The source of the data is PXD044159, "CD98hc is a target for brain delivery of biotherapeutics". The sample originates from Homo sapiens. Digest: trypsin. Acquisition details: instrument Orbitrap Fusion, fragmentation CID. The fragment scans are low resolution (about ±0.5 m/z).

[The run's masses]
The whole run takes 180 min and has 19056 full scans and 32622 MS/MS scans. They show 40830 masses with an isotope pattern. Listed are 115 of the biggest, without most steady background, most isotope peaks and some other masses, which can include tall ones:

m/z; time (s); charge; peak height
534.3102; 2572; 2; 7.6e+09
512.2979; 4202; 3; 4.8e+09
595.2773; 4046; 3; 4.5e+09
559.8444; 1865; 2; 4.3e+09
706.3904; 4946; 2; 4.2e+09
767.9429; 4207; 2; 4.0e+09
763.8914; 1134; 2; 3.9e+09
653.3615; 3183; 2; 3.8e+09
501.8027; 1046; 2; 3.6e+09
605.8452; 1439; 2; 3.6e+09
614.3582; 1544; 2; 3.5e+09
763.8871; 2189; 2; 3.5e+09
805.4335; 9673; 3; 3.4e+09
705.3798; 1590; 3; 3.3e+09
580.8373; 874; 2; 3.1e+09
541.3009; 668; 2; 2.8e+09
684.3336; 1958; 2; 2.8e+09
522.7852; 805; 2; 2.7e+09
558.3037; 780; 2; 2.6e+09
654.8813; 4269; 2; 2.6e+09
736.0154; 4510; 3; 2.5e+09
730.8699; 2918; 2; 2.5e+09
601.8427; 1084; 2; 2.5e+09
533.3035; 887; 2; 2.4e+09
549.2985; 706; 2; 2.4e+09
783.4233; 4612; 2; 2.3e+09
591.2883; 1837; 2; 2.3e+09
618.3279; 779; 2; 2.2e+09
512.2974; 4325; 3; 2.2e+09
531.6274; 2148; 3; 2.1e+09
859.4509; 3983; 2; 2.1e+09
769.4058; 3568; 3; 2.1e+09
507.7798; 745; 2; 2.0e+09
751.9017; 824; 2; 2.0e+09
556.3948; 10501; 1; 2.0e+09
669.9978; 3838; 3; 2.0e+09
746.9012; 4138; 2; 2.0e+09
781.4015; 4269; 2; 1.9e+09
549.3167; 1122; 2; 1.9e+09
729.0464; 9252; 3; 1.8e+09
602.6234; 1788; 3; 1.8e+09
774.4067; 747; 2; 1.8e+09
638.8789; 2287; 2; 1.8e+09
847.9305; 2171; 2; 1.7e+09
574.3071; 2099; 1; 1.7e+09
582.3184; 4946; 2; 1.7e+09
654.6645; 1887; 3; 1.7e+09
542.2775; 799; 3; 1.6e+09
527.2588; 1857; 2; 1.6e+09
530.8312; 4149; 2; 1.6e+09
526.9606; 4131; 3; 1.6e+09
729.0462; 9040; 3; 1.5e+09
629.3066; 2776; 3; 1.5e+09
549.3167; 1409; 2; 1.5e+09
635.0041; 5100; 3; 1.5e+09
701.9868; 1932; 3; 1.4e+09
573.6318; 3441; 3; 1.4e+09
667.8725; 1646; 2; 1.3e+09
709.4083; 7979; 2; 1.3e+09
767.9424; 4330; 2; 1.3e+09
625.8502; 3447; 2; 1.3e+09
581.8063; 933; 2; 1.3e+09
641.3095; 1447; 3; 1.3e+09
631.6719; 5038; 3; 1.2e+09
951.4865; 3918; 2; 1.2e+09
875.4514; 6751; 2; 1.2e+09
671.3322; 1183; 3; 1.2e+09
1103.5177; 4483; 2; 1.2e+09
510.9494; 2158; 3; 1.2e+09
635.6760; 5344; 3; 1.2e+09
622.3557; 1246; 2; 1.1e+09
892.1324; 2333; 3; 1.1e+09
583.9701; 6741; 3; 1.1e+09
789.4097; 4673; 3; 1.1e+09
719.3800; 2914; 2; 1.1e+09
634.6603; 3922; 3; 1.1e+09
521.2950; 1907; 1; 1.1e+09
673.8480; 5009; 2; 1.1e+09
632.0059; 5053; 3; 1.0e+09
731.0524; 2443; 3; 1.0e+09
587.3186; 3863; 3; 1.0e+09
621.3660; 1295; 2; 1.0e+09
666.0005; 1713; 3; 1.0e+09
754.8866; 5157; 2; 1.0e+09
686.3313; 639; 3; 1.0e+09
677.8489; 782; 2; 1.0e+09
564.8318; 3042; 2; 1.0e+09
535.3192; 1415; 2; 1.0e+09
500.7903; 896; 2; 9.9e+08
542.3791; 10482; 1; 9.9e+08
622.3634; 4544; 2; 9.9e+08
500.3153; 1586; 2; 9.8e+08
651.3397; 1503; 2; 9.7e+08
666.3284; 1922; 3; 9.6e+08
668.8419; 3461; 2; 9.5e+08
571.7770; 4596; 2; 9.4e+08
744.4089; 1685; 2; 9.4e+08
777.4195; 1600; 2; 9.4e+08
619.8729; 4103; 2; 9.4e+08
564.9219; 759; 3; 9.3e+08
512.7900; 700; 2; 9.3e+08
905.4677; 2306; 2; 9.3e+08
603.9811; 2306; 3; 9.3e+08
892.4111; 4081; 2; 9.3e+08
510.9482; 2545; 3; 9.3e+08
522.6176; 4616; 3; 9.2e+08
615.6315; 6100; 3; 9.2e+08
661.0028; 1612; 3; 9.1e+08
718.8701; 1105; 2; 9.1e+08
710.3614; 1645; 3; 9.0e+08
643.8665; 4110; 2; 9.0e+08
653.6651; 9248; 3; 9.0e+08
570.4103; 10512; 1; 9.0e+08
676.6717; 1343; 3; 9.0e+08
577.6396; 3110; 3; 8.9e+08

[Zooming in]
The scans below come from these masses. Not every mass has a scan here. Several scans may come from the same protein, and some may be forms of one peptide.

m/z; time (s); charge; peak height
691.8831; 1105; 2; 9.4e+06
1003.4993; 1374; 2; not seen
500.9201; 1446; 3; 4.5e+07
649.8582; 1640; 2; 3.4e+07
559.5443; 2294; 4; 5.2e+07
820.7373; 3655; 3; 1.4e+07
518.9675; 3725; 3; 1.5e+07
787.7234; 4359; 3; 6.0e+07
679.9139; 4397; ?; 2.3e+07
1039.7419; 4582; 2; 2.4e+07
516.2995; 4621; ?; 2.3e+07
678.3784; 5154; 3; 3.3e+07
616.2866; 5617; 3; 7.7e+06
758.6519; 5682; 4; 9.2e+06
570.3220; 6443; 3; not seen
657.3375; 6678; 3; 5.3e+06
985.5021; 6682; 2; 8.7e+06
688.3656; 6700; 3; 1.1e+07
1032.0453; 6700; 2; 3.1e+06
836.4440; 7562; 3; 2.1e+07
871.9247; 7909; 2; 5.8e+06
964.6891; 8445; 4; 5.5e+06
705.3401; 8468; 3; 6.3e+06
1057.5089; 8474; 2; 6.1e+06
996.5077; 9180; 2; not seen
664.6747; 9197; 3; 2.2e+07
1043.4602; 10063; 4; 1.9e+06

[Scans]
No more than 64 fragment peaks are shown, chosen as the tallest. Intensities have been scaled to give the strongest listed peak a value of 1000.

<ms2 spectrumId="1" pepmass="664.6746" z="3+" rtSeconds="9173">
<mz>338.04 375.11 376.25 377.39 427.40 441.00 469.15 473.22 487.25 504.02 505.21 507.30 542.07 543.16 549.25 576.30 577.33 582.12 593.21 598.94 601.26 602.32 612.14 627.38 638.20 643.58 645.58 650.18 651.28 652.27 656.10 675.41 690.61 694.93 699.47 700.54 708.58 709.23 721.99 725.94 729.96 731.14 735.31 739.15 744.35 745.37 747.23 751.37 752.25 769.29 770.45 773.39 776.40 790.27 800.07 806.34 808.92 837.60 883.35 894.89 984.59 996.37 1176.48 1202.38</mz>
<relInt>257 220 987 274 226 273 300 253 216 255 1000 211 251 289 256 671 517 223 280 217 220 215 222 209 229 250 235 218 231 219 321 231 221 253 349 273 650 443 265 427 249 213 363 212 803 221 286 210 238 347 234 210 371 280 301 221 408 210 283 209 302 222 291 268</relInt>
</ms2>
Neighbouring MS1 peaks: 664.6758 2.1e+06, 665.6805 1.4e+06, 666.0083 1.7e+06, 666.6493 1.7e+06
Potential peptides:
1. DDPLTNLNTAFDVAEK[TMT6plex]	secure, 99%
Source protein: Alpha-actinin-1 (ACTN1, P12814)
Labelled peaks: 376.25 -> y1; 377.39 -> y1 13C; 469.15 -> y6^2+; 487.25 -> y2-18; 505.21 -> y2; 576.30 -> y3; 638.20 -> b6-18; 650.18 -> b12-18^2+; 656.10 -> b6; 675.41 -> y4; 708.58 -> b13^2+; 725.94 -> y11^2+; 735.31 -> b14-18^2+; 744.35 -> b14^2+; 752.25 -> b7-17; 769.29 -> b7; 773.39 -> y5-17; 776.40 -> y12^2+; 790.27 -> y5; 800.07 -> b15-18^2+; 808.92 -> b15^2+; 883.35 -> b8

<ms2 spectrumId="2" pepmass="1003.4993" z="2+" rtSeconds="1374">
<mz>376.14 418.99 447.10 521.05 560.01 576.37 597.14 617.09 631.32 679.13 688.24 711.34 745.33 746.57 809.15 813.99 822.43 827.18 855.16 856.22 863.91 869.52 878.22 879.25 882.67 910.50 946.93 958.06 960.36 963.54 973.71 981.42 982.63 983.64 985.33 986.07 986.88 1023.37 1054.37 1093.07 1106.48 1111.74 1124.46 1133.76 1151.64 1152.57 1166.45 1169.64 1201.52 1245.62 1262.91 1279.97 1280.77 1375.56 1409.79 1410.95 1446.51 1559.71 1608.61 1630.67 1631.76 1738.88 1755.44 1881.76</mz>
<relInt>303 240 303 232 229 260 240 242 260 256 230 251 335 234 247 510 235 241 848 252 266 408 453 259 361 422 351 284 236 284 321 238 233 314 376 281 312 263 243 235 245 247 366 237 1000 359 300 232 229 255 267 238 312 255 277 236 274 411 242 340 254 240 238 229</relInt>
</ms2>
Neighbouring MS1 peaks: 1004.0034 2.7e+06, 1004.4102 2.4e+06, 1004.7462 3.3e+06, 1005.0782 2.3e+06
Potential peptides:
1. IHEGC[Carbamidomethyl]EEPATHNALAK[TMT6plex]	secure, 99%
Source protein: Clathrin heavy chain 1 (CLTC, Q00610)
Labelled peaks: 376.14 -> y1; 418.99 -> b4-18; 447.10 -> y2; 576.37 -> y9^2+; 597.14 -> b5; 631.32 -> y4; 688.24 -> b12^2+; 745.33 -> y5; 813.99 -> y13^2+; 827.18 -> a7; 855.16 -> b7; 856.22 -> b7 13C; 878.22 -> y14^2+; 882.67 -> y6; 946.93 -> y15^2+; 983.64 -> y7; 1023.37 -> b9; 1054.37 -> y8; 1106.48 -> b10-18; 1124.46 -> b10; 1151.64 -> y9; 1152.57 -> y9 13C; 1280.77 -> y10; 1375.56 -> b12; 1409.79 -> y11; 1410.95 -> y11 13C; 1446.51 -> b13; 1559.71 -> b14; 1630.67 -> b15; 1631.76 -> b15 13C; 1738.88 -> y14-17

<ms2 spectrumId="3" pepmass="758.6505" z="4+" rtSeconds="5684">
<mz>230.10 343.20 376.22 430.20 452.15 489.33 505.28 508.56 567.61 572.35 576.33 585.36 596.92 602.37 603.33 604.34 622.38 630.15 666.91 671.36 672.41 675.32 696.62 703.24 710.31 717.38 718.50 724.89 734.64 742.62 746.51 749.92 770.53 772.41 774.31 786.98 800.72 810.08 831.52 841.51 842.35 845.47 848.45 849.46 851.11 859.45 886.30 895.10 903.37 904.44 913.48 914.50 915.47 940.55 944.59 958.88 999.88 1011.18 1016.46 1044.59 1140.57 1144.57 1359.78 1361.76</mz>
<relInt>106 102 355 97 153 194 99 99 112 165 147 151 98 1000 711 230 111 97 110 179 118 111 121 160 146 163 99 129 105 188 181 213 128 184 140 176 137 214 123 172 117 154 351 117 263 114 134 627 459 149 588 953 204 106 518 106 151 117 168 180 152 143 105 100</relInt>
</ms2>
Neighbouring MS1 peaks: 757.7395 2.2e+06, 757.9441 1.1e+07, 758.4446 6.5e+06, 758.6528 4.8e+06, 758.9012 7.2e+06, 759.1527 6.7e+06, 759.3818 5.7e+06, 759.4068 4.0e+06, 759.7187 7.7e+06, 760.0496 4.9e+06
Potential peptides:
1. [TMT6plex]-EQSEAELQVAQQENHHLNLDLK[TMT6plex]	secure, 99%
Source protein: Calcium-binding and coiled-coil domain-containing protein 1 (CALCOCO1, Q9P1Z2)
Labelled peaks: 376.22 -> y1; 489.33 -> y2; 604.34 -> y3; 666.91 -> y9^2+ or y15-18^3+; 675.32 -> a4; 703.24 -> b4; 717.38 -> y4; 718.50 -> y4 13C; 734.64 -> b17^3+; 774.31 -> b5; 831.52 -> y5; 841.51 -> b13-18^2+; 848.45 -> b20^3+; 859.45 -> y12^2+; 895.10 -> y13^2+; 903.37 -> b6; 904.44 -> b6 13C; 944.59 -> y6; 1016.46 -> b7; 1044.59 -> b16^2+; 1144.57 -> b8

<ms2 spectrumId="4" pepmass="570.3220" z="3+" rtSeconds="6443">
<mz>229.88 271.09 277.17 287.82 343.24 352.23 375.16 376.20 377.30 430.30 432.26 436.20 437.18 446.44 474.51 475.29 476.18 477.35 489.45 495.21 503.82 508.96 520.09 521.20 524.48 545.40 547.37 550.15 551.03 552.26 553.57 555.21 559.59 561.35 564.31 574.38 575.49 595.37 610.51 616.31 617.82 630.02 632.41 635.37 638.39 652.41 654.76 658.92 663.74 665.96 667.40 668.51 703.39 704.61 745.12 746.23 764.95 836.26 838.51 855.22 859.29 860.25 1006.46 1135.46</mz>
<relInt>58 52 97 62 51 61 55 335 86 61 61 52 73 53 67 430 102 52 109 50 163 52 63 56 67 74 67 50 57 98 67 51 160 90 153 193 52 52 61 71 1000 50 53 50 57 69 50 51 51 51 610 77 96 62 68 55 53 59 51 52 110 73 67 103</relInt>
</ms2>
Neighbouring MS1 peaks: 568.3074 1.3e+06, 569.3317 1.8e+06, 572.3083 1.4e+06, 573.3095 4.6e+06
Potential peptides:
1. [TMT6plex]-SLGEENFEVVK[TMT6plex]	secure, 99%
Source protein: Matrilin-2 (MATN2, O00339)
Labelled peaks: 376.20 -> y1; 377.30 -> y1 13C; 475.29 -> y2; 476.18 -> y2 13C; 503.82 -> b7^2+; 547.37 -> y7^2+; 564.31 -> precursor-18^3+; 574.38 -> y3; 575.49 -> y3 13C; 616.31 -> b4; 617.82 -> b9^2+; 667.40 -> b10^2+; 703.39 -> y4; 859.29 -> b6; 860.25 -> b6 13C; 1006.46 -> b7; 1135.46 -> b8

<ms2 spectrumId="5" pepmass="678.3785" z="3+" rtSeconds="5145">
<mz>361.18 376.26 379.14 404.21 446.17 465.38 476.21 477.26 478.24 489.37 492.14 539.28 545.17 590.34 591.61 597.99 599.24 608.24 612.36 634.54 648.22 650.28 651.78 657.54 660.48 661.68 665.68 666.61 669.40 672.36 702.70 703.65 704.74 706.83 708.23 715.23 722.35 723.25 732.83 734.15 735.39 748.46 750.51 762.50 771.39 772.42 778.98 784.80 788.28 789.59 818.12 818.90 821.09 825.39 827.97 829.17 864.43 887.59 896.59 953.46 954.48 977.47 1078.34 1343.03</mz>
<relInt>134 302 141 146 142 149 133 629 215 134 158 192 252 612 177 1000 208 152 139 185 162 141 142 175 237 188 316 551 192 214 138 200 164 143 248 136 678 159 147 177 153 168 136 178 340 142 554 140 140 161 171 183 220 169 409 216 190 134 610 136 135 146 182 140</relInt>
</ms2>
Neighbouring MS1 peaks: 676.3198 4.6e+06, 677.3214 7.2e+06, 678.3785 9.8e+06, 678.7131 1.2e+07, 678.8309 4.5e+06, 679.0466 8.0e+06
Potential peptides:
1. LQHLENELTHDIITK[TMT6plex]	secure, 99%
Source protein: Alpha-1-antitrypsin (SERPINA1, P01009)
Labelled peaks: 361.18 -> b3-18; 376.26 -> y1; 379.14 -> b3; 477.26 -> y2; 478.24 -> y2 13C; 489.37 -> b8^2+; 590.34 -> y3; 597.99 -> y13^3+; 599.24 -> b10-18^2+; 608.24 -> b10^2+; 665.68 -> b11^2+; 672.36 -> precursor-18^3+; 706.83 -> y10^2+; 722.35 -> b12^2+; 771.39 -> y11^2+; 778.98 -> b13^2+; 827.97 -> y12^2+; 864.43 -> b7; 896.59 -> y13^2+; 977.47 -> b8

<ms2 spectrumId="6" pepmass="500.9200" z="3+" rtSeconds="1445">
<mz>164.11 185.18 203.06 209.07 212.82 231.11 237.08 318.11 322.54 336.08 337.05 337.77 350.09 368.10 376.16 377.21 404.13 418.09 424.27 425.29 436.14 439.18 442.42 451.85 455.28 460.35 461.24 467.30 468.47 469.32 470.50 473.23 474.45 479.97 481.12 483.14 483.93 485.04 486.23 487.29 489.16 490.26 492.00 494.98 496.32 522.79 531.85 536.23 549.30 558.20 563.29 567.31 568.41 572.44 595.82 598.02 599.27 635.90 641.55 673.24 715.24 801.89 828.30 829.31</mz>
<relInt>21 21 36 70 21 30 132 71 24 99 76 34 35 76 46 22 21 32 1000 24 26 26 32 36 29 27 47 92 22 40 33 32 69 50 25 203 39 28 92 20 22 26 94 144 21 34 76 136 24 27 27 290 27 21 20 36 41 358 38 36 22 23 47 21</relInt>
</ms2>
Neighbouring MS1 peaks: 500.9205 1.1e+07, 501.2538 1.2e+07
Potential peptides:
1. TEHAEFLHC[Carbamidomethyl]K[TMT6plex]	secure, 99%
Source protein: Dynamin-2 (DNM2, P50570)
Labelled peaks: 203.06 -> a2; 231.11 -> b2; 368.10 -> b3; 376.16 -> y1; 424.27 -> y8^3+; 439.18 -> b4; 467.30 -> y5^2+ or y9^3+; 483.14 -> b8^2+; 494.98 -> precursor-18^3+; 536.23 -> y2; 567.31 -> y7^2+; 635.90 -> y8^2+; 673.24 -> y3; 715.24 -> b6; 828.30 -> b7; 829.31 -> b7 13C

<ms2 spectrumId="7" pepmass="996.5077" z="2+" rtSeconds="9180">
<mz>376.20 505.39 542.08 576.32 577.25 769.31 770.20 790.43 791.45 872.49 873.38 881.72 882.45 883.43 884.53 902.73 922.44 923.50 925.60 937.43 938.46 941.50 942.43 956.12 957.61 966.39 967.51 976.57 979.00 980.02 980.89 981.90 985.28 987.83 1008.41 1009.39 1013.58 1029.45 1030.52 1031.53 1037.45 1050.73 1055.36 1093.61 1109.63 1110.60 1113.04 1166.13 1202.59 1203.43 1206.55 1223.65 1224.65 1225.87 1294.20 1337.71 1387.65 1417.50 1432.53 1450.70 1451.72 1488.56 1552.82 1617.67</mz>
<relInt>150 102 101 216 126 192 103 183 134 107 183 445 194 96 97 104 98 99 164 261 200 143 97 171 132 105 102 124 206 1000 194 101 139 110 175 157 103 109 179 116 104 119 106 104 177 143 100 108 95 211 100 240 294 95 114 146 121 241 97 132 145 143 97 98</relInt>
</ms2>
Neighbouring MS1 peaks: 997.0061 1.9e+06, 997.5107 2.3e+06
Same neutral mass as scan 1, in a different charge state and at about the same time. Shared peaks include that scan's b7, y1, y2, y3 and y5.
Potential peptides:
1. DDPLTNLNTAFDVAEK[TMT6plex]	secure, 99%
Source protein: Alpha-actinin-1 (ACTN1, P12814)
Labelled peaks: 376.20 -> y1; 505.39 -> y2; 542.08 -> b5; 576.32 -> y3; 769.31 -> b7; 770.20 -> b7 13C; 790.43 -> y5; 881.72 -> y14^2+; 937.43 -> y6; 938.46 -> y6 13C; 966.39 -> b9-18; 1008.41 -> y7; 1037.45 -> b10-18; 1055.36 -> b10; 1109.63 -> y8; 1110.60 -> y8 13C; 1202.59 -> b11; 1206.55 -> y9-17; 1223.65 -> y9; 1450.70 -> y11; 1451.72 -> y11 13C

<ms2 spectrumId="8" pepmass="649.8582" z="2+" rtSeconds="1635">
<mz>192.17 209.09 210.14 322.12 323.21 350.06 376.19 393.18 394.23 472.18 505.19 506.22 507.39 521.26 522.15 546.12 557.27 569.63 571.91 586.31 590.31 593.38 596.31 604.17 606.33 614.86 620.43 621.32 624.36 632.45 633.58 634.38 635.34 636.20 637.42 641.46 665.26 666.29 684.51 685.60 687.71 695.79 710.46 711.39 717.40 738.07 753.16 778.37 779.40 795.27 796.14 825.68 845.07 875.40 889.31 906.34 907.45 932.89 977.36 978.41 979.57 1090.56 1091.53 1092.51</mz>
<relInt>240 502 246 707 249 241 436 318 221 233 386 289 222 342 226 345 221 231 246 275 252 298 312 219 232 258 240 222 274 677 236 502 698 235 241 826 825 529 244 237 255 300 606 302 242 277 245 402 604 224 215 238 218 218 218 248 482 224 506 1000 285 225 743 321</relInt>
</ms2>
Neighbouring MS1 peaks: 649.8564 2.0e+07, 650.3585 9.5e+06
Potential peptides:
1. AHIAQLC[Carbamidomethyl]EK[TMT6plex]	secure, 99%
Source protein: Clathrin heavy chain 1 (CLTC, Q00610) (or a close relative)
Labelled peaks: 209.09 -> b2; 322.12 -> b3; 376.19 -> y1; 393.18 -> b4; 505.19 -> y2; 521.26 -> b5; 606.33 -> a6; 634.38 -> b6; 665.26 -> y3; 778.37 -> y4; 906.34 -> y5 or b8-17; 977.36 -> y6; 1090.56 -> y7

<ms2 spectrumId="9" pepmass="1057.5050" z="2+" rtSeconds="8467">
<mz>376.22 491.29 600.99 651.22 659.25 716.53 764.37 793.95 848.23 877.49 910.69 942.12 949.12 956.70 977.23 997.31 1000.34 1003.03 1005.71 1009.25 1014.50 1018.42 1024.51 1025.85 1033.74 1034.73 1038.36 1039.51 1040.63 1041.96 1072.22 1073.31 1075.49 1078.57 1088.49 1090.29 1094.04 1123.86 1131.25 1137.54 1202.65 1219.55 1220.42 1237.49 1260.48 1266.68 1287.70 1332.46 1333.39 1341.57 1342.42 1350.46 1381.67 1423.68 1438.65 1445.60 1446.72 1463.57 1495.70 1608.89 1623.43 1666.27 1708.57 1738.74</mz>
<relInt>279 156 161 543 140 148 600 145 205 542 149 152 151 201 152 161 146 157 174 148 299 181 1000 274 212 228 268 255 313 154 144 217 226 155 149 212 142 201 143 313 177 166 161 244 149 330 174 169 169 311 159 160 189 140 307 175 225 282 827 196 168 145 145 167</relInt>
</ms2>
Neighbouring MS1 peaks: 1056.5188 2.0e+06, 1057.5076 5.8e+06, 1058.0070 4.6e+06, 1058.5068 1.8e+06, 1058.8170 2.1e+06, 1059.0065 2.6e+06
Potential peptides:
1. NSGSC[Carbamidomethyl]LGGDEIFLLC[Carbamidomethyl]DK[TMT6plex]	secure, 99%
Source protein: Transcription factor p65 (RELA, Q04206)
Labelled peaks: 376.22 -> y1; 491.29 -> y2; 651.22 -> y3; 659.25 -> b7-17; 764.37 -> y4; 848.23 -> b9; 877.49 -> y5; 977.23 -> b10; 1000.34 -> y16^2+; 1024.51 -> y6; 1073.31 -> b11-17; 1090.29 -> b11; 1137.54 -> y7; 1237.49 -> b12; 1266.68 -> y8; 1332.46 -> b13-18; 1350.46 -> b13; 1381.67 -> y9; 1438.65 -> y10; 1445.60 -> b14-18; 1463.57 -> b14; 1495.70 -> y11; 1608.89 -> y12; 1738.74 -> b16

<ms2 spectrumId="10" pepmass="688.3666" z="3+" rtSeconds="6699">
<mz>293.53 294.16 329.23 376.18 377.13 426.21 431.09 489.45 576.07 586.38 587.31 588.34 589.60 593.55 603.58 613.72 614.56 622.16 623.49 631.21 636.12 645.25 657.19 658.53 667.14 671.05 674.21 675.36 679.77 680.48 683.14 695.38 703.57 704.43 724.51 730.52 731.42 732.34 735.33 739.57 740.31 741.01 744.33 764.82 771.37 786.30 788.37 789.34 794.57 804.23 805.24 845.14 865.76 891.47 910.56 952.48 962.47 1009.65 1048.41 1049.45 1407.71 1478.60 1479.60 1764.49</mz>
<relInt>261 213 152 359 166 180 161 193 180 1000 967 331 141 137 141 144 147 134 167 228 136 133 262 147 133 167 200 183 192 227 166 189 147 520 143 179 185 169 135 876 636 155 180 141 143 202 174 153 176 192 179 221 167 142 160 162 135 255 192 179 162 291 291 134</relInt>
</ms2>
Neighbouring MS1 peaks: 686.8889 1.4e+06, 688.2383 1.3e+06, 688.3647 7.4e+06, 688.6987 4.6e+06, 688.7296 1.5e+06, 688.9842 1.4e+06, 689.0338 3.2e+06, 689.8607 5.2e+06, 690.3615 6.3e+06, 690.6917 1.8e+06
Potential peptides:
1. VFSNGADLSGVTEEAPLK[TMT6plex]	secure, 99%
Source protein: Alpha-1-antitrypsin (SERPINA1, P01009)
Labelled peaks: 329.23 -> y4^2+; 376.18 -> y1; 431.09 -> b4-17; 489.45 -> y2; 576.07 -> b6; 586.38 -> y3; 657.19 -> y4; 674.21 -> b7-17; 730.52 -> b15-18^2+; 735.33 -> y12-18^2+; 739.57 -> b15^2+; 744.33 -> y12^2+; 786.30 -> y5 or b8-18; 804.23 -> b8; 865.76 -> y15^2+; 891.47 -> b9

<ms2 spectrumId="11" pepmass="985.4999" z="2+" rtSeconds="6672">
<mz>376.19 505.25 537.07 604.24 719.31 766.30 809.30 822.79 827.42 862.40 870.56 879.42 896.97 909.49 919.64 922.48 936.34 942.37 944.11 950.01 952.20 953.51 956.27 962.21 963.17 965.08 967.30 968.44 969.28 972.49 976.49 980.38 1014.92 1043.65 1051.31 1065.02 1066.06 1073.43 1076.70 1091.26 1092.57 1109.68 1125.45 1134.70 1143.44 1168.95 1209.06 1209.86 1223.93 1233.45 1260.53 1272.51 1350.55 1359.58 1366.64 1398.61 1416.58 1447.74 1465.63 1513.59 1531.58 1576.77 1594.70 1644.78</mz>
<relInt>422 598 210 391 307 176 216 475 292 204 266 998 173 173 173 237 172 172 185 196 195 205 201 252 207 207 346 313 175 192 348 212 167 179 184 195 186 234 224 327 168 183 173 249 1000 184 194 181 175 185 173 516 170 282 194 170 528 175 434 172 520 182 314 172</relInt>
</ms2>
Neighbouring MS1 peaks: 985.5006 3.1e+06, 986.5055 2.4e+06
Potential peptides:
1. VILLDGSEYTC[Carbamidomethyl]DVEK[TMT6plex]	secure, 99%
Source protein: Band 4.1-like protein 3 (EPB41L3, Q9Y2J2)
Labelled peaks: 376.19 -> y1; 505.25 -> y2; 604.24 -> y3; 719.31 -> y4; 766.30 -> y11^2+; 809.30 -> b8-18; 822.79 -> y12^2+; 827.42 -> b8; 862.40 -> y5-17; 879.42 -> y5; 972.49 -> b9-18; 976.49 -> precursor-18^2+; 980.38 -> y6; 1073.43 -> b10-18; 1125.45 -> y7-18; 1143.44 -> y7; 1233.45 -> b11-18; 1272.51 -> y8; 1359.58 -> y9; 1366.64 -> b12; 1398.61 -> y10-18; 1416.58 -> y10; 1465.63 -> b13; 1513.59 -> y11-18; 1531.58 -> y11; 1594.70 -> b14; 1644.78 -> y12

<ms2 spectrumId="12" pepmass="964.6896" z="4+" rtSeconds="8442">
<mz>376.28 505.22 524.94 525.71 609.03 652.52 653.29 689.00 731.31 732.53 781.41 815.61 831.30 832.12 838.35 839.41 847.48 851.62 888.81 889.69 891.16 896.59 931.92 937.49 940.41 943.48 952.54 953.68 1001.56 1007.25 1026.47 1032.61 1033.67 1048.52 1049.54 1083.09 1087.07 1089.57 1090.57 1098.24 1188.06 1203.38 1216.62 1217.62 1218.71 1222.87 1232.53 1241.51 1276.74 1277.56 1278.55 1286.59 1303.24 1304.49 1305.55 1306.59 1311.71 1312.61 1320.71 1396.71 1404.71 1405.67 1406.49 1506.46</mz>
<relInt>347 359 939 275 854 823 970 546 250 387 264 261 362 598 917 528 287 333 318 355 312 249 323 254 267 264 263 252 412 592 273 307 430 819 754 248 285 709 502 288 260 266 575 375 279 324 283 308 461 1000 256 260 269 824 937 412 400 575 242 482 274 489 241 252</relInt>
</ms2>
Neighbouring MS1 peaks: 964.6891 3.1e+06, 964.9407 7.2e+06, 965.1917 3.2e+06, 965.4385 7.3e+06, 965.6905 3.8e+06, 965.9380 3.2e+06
Potential peptides:
1. [TMT6plex]-VC[Carbamidomethyl]ELDENNTPMC[Carbamidomethyl]VC[Carbamidomethyl]QDPTSC[Carbamidomethyl]PAPIGEFEK[TMT6plex]	secure, 99%
Source protein: SPARC (SPARC, P09486)
Labelled peaks: 376.28 -> y1; 505.22 -> y2; 524.94 -> y7^2+; 609.03 -> y9^2+; 689.00 -> y10^2+; 731.31 -> b4; 781.41 -> y4; 838.35 -> y5; 839.41 -> y5 13C; 888.81 -> y14^2+; 896.59 -> b13^2+; 1048.52 -> y7; 1098.24 -> b16^2+; 1188.06 -> b18-18^2+; 1203.38 -> b8; 1216.62 -> y9; 1217.62 -> y9 13C; 1276.74 -> y20^2+; 1286.59 -> b9-18; 1304.49 -> b9; 1311.71 -> b20-18^2+; 1320.71 -> b20^2+; 1404.71 -> b22^2+

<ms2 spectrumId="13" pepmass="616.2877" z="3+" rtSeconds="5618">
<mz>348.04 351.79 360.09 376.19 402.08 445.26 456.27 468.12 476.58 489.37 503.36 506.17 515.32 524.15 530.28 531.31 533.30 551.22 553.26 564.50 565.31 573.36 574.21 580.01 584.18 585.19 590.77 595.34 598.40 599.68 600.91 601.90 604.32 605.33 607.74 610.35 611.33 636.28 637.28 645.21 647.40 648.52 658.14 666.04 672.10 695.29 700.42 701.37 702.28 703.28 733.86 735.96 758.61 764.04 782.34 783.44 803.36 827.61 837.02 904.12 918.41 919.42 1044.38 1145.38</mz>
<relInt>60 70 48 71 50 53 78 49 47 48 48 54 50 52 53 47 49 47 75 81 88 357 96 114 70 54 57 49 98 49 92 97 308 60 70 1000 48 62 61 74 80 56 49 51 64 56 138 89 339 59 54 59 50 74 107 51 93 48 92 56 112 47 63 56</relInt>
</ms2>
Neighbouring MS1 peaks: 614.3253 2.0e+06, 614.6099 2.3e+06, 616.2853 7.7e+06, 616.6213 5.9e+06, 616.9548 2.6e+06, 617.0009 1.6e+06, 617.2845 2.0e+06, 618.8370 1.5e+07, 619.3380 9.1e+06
Potential peptides:
1. [TMT6plex]-GTFC[Carbamidomethyl]SFDTPDDSIR	probable, 90%
Source protein: 4-aminobutyrate aminotransferase, mitochondrial (ABAT, P80404)
Labelled peaks: 533.30 -> y9^2+; 564.50 -> b8-18^2+; 573.36 -> b8^2+; 610.35 -> precursor-18^3+; 695.29 -> b4; 702.28 -> y6; 703.28 -> y6 13C; 782.34 -> b5; 783.44 -> b5 13C; 803.36 -> y7; 837.02 -> b13^2+; 918.41 -> y8; 919.42 -> y8 13C; 1044.38 -> b7; 1145.38 -> b8

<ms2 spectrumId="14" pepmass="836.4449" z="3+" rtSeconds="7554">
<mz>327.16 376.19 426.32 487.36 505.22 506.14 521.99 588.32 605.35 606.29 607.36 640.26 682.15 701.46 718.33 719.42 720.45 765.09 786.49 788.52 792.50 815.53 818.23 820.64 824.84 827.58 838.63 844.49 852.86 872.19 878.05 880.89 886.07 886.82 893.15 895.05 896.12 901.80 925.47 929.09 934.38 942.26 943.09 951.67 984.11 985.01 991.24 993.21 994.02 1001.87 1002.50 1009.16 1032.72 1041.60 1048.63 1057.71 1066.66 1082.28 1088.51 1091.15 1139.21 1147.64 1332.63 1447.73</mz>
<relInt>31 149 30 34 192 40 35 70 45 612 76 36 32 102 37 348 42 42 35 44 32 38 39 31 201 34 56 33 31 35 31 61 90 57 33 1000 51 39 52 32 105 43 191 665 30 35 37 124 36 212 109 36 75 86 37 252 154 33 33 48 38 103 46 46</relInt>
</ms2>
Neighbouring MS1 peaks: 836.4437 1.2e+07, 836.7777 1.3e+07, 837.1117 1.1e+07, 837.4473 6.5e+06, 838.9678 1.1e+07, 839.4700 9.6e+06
Potential peptides:
1. NVLVTLYERDEDNNLLTEK[TMT6plex]	secure, 99%
Source protein: SPARC (SPARC, P09486)
Labelled peaks: 327.16 -> b3; 376.19 -> y1; 426.32 -> b4; 505.22 -> y2; 506.14 -> y2 13C; 606.29 -> y3; 607.36 -> y3 13C; 640.26 -> b6; 701.46 -> y4-18 or y10-18^2+; 719.42 -> y4; 720.45 -> y4 13C; 788.52 -> y11^2+; 815.53 -> y5-17; 838.63 -> b14^2+; 852.86 -> y12^2+; 886.07 -> b15-18^2+; 895.05 -> b15^2+; 934.38 -> y13^2+; 951.67 -> b16^2+; 991.24 -> y14^2+; 993.21 -> b17-18^2+; 1001.87 -> b17^2+; 1041.60 -> y15^2+; 1057.71 -> b18-18^2+; 1066.66 -> b18^2+; 1088.51 -> b9; 1091.15 -> y16^2+; 1147.64 -> y17^2+; 1332.63 -> b11; 1447.73 -> b12

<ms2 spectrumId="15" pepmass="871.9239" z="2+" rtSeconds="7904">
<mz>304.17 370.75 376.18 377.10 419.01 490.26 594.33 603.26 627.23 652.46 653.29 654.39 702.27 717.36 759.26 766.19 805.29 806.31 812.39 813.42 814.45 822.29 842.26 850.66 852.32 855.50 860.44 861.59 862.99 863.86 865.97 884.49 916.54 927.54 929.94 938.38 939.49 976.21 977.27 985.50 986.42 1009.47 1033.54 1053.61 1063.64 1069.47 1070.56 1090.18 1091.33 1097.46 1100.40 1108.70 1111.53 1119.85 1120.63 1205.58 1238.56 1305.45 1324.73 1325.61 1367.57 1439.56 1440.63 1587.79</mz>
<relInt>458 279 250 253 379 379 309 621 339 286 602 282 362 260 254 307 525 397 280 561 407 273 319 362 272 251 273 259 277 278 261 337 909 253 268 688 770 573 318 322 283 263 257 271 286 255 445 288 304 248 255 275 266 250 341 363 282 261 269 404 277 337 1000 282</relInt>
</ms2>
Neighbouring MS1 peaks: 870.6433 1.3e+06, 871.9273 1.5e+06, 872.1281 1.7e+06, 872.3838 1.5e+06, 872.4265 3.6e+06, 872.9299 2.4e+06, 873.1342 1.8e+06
Potential peptides:
1. [TMT6plex]-FEFIGDAVTDDER	secure, 99%
Source protein: Rho GTPase-activating protein 10 (ARHGAP10, A1A4S6)
Labelled peaks: 304.17 -> y2; 377.10 -> b1; 419.01 -> y3; 653.29 -> b3; 654.39 -> b3 13C; 805.29 -> y7; 862.99 -> precursor-18^2+; 863.86 -> precursor-17^2+; 938.38 -> b6; 1009.47 -> b7; 1324.73 -> b10; 1439.56 -> b11

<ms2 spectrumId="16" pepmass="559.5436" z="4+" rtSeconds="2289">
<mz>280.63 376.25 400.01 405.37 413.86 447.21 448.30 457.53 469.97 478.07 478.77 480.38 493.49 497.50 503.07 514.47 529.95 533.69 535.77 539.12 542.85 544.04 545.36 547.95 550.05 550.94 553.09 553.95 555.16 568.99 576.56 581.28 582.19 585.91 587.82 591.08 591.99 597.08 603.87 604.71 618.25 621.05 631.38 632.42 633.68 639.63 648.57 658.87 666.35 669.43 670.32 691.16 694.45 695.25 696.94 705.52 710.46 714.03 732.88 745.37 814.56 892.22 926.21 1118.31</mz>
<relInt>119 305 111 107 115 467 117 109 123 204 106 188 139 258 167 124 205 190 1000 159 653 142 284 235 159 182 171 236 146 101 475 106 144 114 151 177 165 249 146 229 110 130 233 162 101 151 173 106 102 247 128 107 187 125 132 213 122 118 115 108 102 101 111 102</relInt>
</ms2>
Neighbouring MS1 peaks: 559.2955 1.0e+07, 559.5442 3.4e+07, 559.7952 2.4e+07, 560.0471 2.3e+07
Compared with scan 2, the neutral mass is about 229.16 Da heavier. Shared peaks include that scan's y1, y2, y4, y5 and y9^2+.
Potential peptides:
1. [TMT6plex]-IHEGC[Carbamidomethyl]EEPATHNALAK[TMT6plex]	secure, 99%
Source protein: Clathrin heavy chain 1 (CLTC, Q00610)
Labelled peaks: 376.25 -> y1; 413.86 -> b5^2+; 447.21 -> y2; 448.30 -> y2 13C; 480.38 -> b2; 535.77 -> b12^3+; 542.85 -> b7^2+; 576.56 -> y9^2+; 581.28 -> a3; 631.38 -> y4; 666.35 -> b4; 705.52 -> y11^2+; 745.37 -> y5

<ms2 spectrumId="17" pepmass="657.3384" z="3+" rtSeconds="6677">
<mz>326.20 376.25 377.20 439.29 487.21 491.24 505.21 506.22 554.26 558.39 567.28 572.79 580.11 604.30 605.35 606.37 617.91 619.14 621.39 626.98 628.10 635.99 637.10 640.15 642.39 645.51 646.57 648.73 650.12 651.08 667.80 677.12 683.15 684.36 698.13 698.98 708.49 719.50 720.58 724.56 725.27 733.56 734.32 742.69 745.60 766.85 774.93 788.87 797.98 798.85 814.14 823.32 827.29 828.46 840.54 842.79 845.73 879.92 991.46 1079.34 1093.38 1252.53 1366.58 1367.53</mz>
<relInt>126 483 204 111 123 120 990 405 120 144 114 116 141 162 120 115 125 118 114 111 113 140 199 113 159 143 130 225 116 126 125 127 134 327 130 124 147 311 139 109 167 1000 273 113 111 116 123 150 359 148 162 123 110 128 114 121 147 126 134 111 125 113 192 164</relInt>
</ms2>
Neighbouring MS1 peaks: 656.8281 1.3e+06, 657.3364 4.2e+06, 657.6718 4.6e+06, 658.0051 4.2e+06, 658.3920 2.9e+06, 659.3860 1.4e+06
Same neutral mass as scan 11, at another charge and at about the same time. Recurring here: that scan's b8, b12, y1, y2, y3 and y4.
Potential peptides:
1. VILLDGSEYTC[Carbamidomethyl]DVEK[TMT6plex]	secure, 99%
Source protein: Band 4.1-like protein 3 (EPB41L3, Q9Y2J2)
Labelled peaks: 326.20 -> b3; 376.25 -> y1; 439.29 -> b4; 505.21 -> y2; 506.22 -> y2 13C; 554.26 -> b5; 604.30 -> y3; 637.10 -> y8^2+; 719.50 -> y4; 720.58 -> y4 13C; 724.56 -> b13-18^2+; 733.56 -> b13^2+; 788.87 -> b14-18^2+; 797.98 -> b14^2+; 823.32 -> y12^2+; 827.29 -> b8; 879.92 -> y13^2+; 1366.58 -> b12; 1367.53 -> b12 13C

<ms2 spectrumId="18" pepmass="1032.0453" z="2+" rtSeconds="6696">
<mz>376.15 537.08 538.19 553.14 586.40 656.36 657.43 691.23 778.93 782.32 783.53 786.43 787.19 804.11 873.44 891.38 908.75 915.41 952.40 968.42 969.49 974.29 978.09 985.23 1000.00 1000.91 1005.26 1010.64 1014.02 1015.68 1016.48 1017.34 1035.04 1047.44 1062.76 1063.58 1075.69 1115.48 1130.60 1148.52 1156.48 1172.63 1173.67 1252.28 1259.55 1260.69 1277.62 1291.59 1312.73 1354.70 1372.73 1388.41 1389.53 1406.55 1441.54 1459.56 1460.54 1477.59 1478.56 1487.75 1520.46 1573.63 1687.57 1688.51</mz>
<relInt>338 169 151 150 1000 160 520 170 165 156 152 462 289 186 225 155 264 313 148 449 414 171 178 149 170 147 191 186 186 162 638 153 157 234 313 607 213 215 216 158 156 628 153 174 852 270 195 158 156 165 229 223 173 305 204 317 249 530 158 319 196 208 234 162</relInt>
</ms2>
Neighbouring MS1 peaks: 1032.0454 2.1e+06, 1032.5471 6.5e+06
The same neutral mass as scan 10, at another charge and at about the same time. The peaks in common include scan 10's b9, y1, y3 and y4.
Potential peptides:
1. VFSNGADLSGVTEEAPLK[TMT6plex]	secure, 99%
Source protein: Alpha-1-antitrypsin (SERPINA1, P01009)
Labelled peaks: 376.15 -> y1; 586.40 -> y3; 657.43 -> y4; 691.23 -> b7; 786.43 -> y5; 891.38 -> b9; 915.41 -> y6; 1016.48 -> y7; 1017.34 -> y7 13C; 1047.44 -> b11; 1115.48 -> y8; 1148.52 -> b12; 1172.63 -> y9; 1173.67 -> y9 13C; 1259.55 -> y10; 1260.69 -> y10 13C; 1277.62 -> b13; 1354.70 -> y11-18; 1372.73 -> y11; 1406.55 -> b14; 1459.56 -> b15-18; 1477.59 -> b15; 1478.56 -> b15 13C; 1487.75 -> y12

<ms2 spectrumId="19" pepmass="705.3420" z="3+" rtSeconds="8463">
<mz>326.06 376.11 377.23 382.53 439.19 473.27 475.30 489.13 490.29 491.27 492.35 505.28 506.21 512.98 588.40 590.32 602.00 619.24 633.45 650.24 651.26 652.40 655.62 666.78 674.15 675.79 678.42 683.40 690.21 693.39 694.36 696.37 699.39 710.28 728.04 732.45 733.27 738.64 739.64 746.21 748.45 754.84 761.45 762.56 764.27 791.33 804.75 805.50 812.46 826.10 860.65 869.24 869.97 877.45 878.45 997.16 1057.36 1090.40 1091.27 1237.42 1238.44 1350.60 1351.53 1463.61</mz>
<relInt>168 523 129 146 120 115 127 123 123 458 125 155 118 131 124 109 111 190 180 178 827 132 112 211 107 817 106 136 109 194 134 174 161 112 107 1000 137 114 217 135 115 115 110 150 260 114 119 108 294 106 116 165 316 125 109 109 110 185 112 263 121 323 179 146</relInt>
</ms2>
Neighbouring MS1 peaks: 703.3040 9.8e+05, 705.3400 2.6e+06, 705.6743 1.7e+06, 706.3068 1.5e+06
Same neutral mass as scan 9, at another charge and at about the same time. The peaks in common include scan 9's b12, b13, b14, y1, y2, y3, y4 and y5.
Potential peptides:
1. NSGSC[Carbamidomethyl]LGGDEIFLLC[Carbamidomethyl]DK[TMT6plex]	secure, 99%
Source protein: Transcription factor p65 (RELA, Q04206)
Labelled peaks: 326.06 -> y3^2+; 376.11 -> y1; 377.23 -> y1 13C; 439.19 -> y5^2+; 473.27 -> y2-18; 489.13 -> b10^2+ or b5-17; 491.27 -> y2; 492.35 -> y2 13C; 512.98 -> y6^2+; 619.24 -> b6 or b12^2+; 651.26 -> y3; 652.40 -> y3 13C; 666.78 -> b13-18^2+; 675.79 -> b13^2+; 699.39 -> precursor-18^3+; 732.45 -> b14^2+; 748.45 -> y11^2+; 764.27 -> y4; 804.75 -> y12^2+; 812.46 -> b15^2+; 869.97 -> b16^2+; 877.45 -> y5; 1090.40 -> b11; 1091.27 -> b11 13C; 1237.42 -> b12; 1238.44 -> b12 13C; 1350.60 -> b13; 1351.53 -> b13 13C; 1463.61 -> b14

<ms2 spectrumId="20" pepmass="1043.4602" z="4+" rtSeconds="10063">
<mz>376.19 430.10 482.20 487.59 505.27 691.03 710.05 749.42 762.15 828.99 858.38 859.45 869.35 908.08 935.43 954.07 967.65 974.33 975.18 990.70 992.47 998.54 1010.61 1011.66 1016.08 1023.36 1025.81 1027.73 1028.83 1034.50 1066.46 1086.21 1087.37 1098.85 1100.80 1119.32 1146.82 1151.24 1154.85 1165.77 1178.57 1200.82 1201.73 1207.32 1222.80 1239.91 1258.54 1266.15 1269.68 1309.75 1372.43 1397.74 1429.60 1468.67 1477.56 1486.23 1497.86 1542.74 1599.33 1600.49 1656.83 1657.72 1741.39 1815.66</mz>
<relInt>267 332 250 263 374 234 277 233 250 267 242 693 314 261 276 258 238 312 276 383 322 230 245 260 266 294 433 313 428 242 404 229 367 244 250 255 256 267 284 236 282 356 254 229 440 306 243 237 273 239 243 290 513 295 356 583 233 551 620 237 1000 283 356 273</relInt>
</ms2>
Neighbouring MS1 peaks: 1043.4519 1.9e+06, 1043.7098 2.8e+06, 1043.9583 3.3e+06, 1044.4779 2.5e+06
Potential peptides:
1. [Acetyl]-M[Oxidation]DHYDSQQTNDYMQPEEDWDRDLLLDPAWEK[TMT6plex]	uncertain, 55%
2. [Acetyl]-MDHYDSQQTNDYM[Oxidation]QPEEDWDRDLLLDPAWEK[TMT6plex]	uncertain, 40%
Localization is not certain.
Source protein: Alpha-actinin-1 (ACTN1, P12814)
Labelled peaks, taking the likeliest candidate: 376.19 -> y1; 505.27 -> y2; 762.15 -> y4; 828.99 -> y18^3+; 859.45 -> y5; 935.43 -> b7; 974.33 -> y6; 1028.83 -> b24^3+; 1066.46 -> b25^3+; 1086.21 -> b17^2+; 1087.37 -> y7; 1151.24 -> y26^3+; 1178.57 -> y17^2+; 1200.82 -> y8; 1201.73 -> y8 13C; 1222.80 -> b29^3+; 1266.15 -> b30^3+; 1372.43 -> b21^2+; 1429.60 -> b22^2+; 1486.23 -> b23^2+; 1542.74 -> b24^2+; 1599.33 -> b25^2+; 1656.83 -> b26^2+; 1815.66 -> b14

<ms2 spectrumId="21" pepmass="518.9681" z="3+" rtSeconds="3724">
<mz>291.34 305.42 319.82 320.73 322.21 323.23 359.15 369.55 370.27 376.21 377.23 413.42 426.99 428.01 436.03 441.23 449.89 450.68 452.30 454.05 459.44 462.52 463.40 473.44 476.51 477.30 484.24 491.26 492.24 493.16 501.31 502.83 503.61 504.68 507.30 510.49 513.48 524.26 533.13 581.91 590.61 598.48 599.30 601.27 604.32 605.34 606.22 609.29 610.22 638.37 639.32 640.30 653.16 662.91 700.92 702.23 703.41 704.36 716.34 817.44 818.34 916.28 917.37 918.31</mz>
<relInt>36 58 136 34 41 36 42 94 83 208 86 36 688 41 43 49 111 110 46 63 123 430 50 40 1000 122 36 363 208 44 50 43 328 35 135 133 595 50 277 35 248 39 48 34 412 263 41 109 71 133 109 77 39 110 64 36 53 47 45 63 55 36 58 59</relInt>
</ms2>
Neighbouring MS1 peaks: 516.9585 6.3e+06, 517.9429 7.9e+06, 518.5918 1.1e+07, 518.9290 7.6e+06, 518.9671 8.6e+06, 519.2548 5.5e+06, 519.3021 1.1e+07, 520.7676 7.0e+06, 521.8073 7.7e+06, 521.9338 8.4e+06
Potential peptides:
1. [TMT6plex]-ELHENVLDK[TMT6plex]	secure, 99%
Source protein: 17S U2 SnRNP complex component HTATSF1 (HTATSF1, O43719)
Labelled peaks: 369.55 -> b4^2+; 376.21 -> y1; 426.99 -> b5^2+; 476.51 -> b6^2+; 491.26 -> y2; 533.13 -> b7^2+ or y7-18^2+; 590.61 -> b8^2+; 604.32 -> y3; 609.29 -> b3; 703.41 -> y4; 817.44 -> y5

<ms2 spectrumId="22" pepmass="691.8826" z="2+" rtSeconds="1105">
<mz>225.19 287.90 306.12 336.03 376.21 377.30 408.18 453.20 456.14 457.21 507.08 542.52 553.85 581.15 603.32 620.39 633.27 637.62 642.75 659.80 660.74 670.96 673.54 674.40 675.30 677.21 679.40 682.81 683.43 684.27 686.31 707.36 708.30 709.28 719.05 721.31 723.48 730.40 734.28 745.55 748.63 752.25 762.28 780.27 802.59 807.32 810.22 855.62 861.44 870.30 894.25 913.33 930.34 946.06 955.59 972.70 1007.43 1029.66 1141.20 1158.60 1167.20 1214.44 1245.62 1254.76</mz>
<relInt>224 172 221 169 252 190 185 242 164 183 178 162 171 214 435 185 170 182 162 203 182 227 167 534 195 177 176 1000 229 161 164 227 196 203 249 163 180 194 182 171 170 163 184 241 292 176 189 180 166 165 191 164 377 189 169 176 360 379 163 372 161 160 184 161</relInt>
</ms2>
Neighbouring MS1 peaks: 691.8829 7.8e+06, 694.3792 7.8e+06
Potential peptides:
1. HSEVQQANLK[TMT6plex]	secure, 99%
Source protein: Coatomer subunit beta' (COPB2, P35606)
Labelled peaks: 336.03 -> b3-18; 376.21 -> y1; 453.20 -> b4; 581.15 -> b5; 603.32 -> y3; 674.40 -> y4; 675.30 -> y4 13C; 682.81 -> precursor-18^2+; 709.28 -> b6; 762.28 -> b7-18; 780.27 -> b7; 894.25 -> b8; 930.34 -> y6; 1007.43 -> b9; 1029.66 -> y7; 1158.60 -> y8; 1245.62 -> y9

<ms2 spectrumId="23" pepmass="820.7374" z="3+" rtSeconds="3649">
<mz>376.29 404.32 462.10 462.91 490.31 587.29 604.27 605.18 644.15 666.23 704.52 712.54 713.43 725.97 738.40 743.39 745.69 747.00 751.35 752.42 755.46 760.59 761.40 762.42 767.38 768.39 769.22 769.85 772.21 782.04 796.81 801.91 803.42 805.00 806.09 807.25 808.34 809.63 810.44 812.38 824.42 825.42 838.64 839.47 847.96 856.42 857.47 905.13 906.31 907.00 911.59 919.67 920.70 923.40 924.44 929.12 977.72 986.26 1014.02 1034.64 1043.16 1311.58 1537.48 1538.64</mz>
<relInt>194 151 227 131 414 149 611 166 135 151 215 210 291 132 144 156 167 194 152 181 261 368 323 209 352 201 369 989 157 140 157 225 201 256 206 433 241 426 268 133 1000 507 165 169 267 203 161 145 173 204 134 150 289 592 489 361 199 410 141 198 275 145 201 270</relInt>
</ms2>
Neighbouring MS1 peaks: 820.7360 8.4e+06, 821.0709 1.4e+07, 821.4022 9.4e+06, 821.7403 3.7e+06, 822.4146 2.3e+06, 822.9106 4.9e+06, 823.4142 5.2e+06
Potential peptides:
1. YLTEHPDPNNENIVGYNNK[TMT6plex]	secure, 99%
Source protein: Pre-mRNA-processing-splicing factor 8 (PRPF8, Q6P2Q9)
Labelled peaks: 376.29 -> y1; 490.31 -> y2; 587.29 -> y3-17; 604.27 -> y3; 605.18 -> y3 13C; 644.15 -> b5; 767.38 -> y4; 768.39 -> y4 13C; 769.22 -> b13^2+; 824.42 -> y5; 825.42 -> y5 13C; 856.42 -> b7; 923.40 -> y6; 929.12 -> b16^2+; 977.72 -> y15^2+; 986.26 -> b17^2+; 1043.16 -> b18^2+

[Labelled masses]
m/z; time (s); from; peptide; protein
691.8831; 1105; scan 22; HSEVQQANLK[TMT6plex]; COPB2
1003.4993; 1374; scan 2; IHEGC[Carbamidomethyl]EEPATHNALAK[TMT6plex]; CLTC
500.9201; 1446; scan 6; TEHAEFLHC[Carbamidomethyl]K[TMT6plex]; DNM2
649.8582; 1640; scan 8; AHIAQLC[Carbamidomethyl]EK[TMT6plex]; CLTC (or a close relative)
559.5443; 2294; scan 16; [TMT6plex]-IHEGC[Carbamidomethyl]EEPATHNALAK[TMT6plex]; CLTC
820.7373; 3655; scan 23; YLTEHPDPNNENIVGYNNK[TMT6plex]; PRPF8
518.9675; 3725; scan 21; [TMT6plex]-ELHENVLDK[TMT6plex]; HTATSF1
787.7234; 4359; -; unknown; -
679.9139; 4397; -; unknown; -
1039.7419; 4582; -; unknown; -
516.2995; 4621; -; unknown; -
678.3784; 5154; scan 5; LQHLENELTHDIITK[TMT6plex]; SERPINA1
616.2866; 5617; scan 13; [TMT6plex]-GTFC[Carbamidomethyl]SFDTPDDSIR; ABAT
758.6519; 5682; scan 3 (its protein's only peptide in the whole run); [TMT6plex]-EQSEAELQVAQQENHHLNLDLK[TMT6plex]; CALCOCO1 (rests on one peptide)
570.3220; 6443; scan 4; [TMT6plex]-SLGEENFEVVK[TMT6plex]; MATN2
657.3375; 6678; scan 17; VILLDGSEYTC[Carbamidomethyl]DVEK[TMT6plex]; EPB41L3
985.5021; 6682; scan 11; VILLDGSEYTC[Carbamidomethyl]DVEK[TMT6plex]; EPB41L3
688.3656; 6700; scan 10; VFSNGADLSGVTEEAPLK[TMT6plex]; SERPINA1
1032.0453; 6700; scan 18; VFSNGADLSGVTEEAPLK[TMT6plex]; SERPINA1
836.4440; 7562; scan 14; NVLVTLYERDEDNNLLTEK[TMT6plex]; SPARC
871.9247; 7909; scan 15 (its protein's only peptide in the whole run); [TMT6plex]-FEFIGDAVTDDER; ARHGAP10 (rests on one peptide)
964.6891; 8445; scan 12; [TMT6plex]-VC[Carbamidomethyl]ELDENNTPMC[Carbamidomethyl]VC[Carbamidomethyl]QDPTSC[Carbamidomethyl]PAPIGEFEK[TMT6plex]; SPARC
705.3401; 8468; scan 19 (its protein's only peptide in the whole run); NSGSC[Carbamidomethyl]LGGDEIFLLC[Carbamidomethyl]DK[TMT6plex]; RELA (rests on one peptide)
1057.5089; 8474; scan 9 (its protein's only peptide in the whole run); NSGSC[Carbamidomethyl]LGGDEIFLLC[Carbamidomethyl]DK[TMT6plex]; RELA (rests on one peptide)
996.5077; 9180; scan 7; DDPLTNLNTAFDVAEK[TMT6plex]; ACTN1
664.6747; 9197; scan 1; DDPLTNLNTAFDVAEK[TMT6plex]; ACTN1
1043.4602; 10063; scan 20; [Acetyl]-M[Oxidation]DHYDSQQTNDYMQPEEDWDRDLLLDPAWEK[TMT6plex] (site uncertain); ACTN1

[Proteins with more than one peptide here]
- Scans 1, 7 and 20: 2 peptides of Alpha-actinin-1 (ACTN1, P12814). These scans cover residues 1-31 and 199-214 of its 892 residues.
- Scans 2, 8 and 16: 2 peptides of Clathrin heavy chain 1 (CLTC, Q00610). These scans cover residues 611-619 and 866-881 of its 1675 residues. 1 of the peptides could also come from a close relative.
- Scans 5, 10 and 18: 2 peptides of Alpha-1-antitrypsin (SERPINA1, P01009). These scans cover residues 284-298 and 335-352 of its 418 residues.
- Scans 12 and 14: 2 peptides of SPARC (SPARC, P09486). These scans cover residues 82-110 and 173-191 of its 303 residues.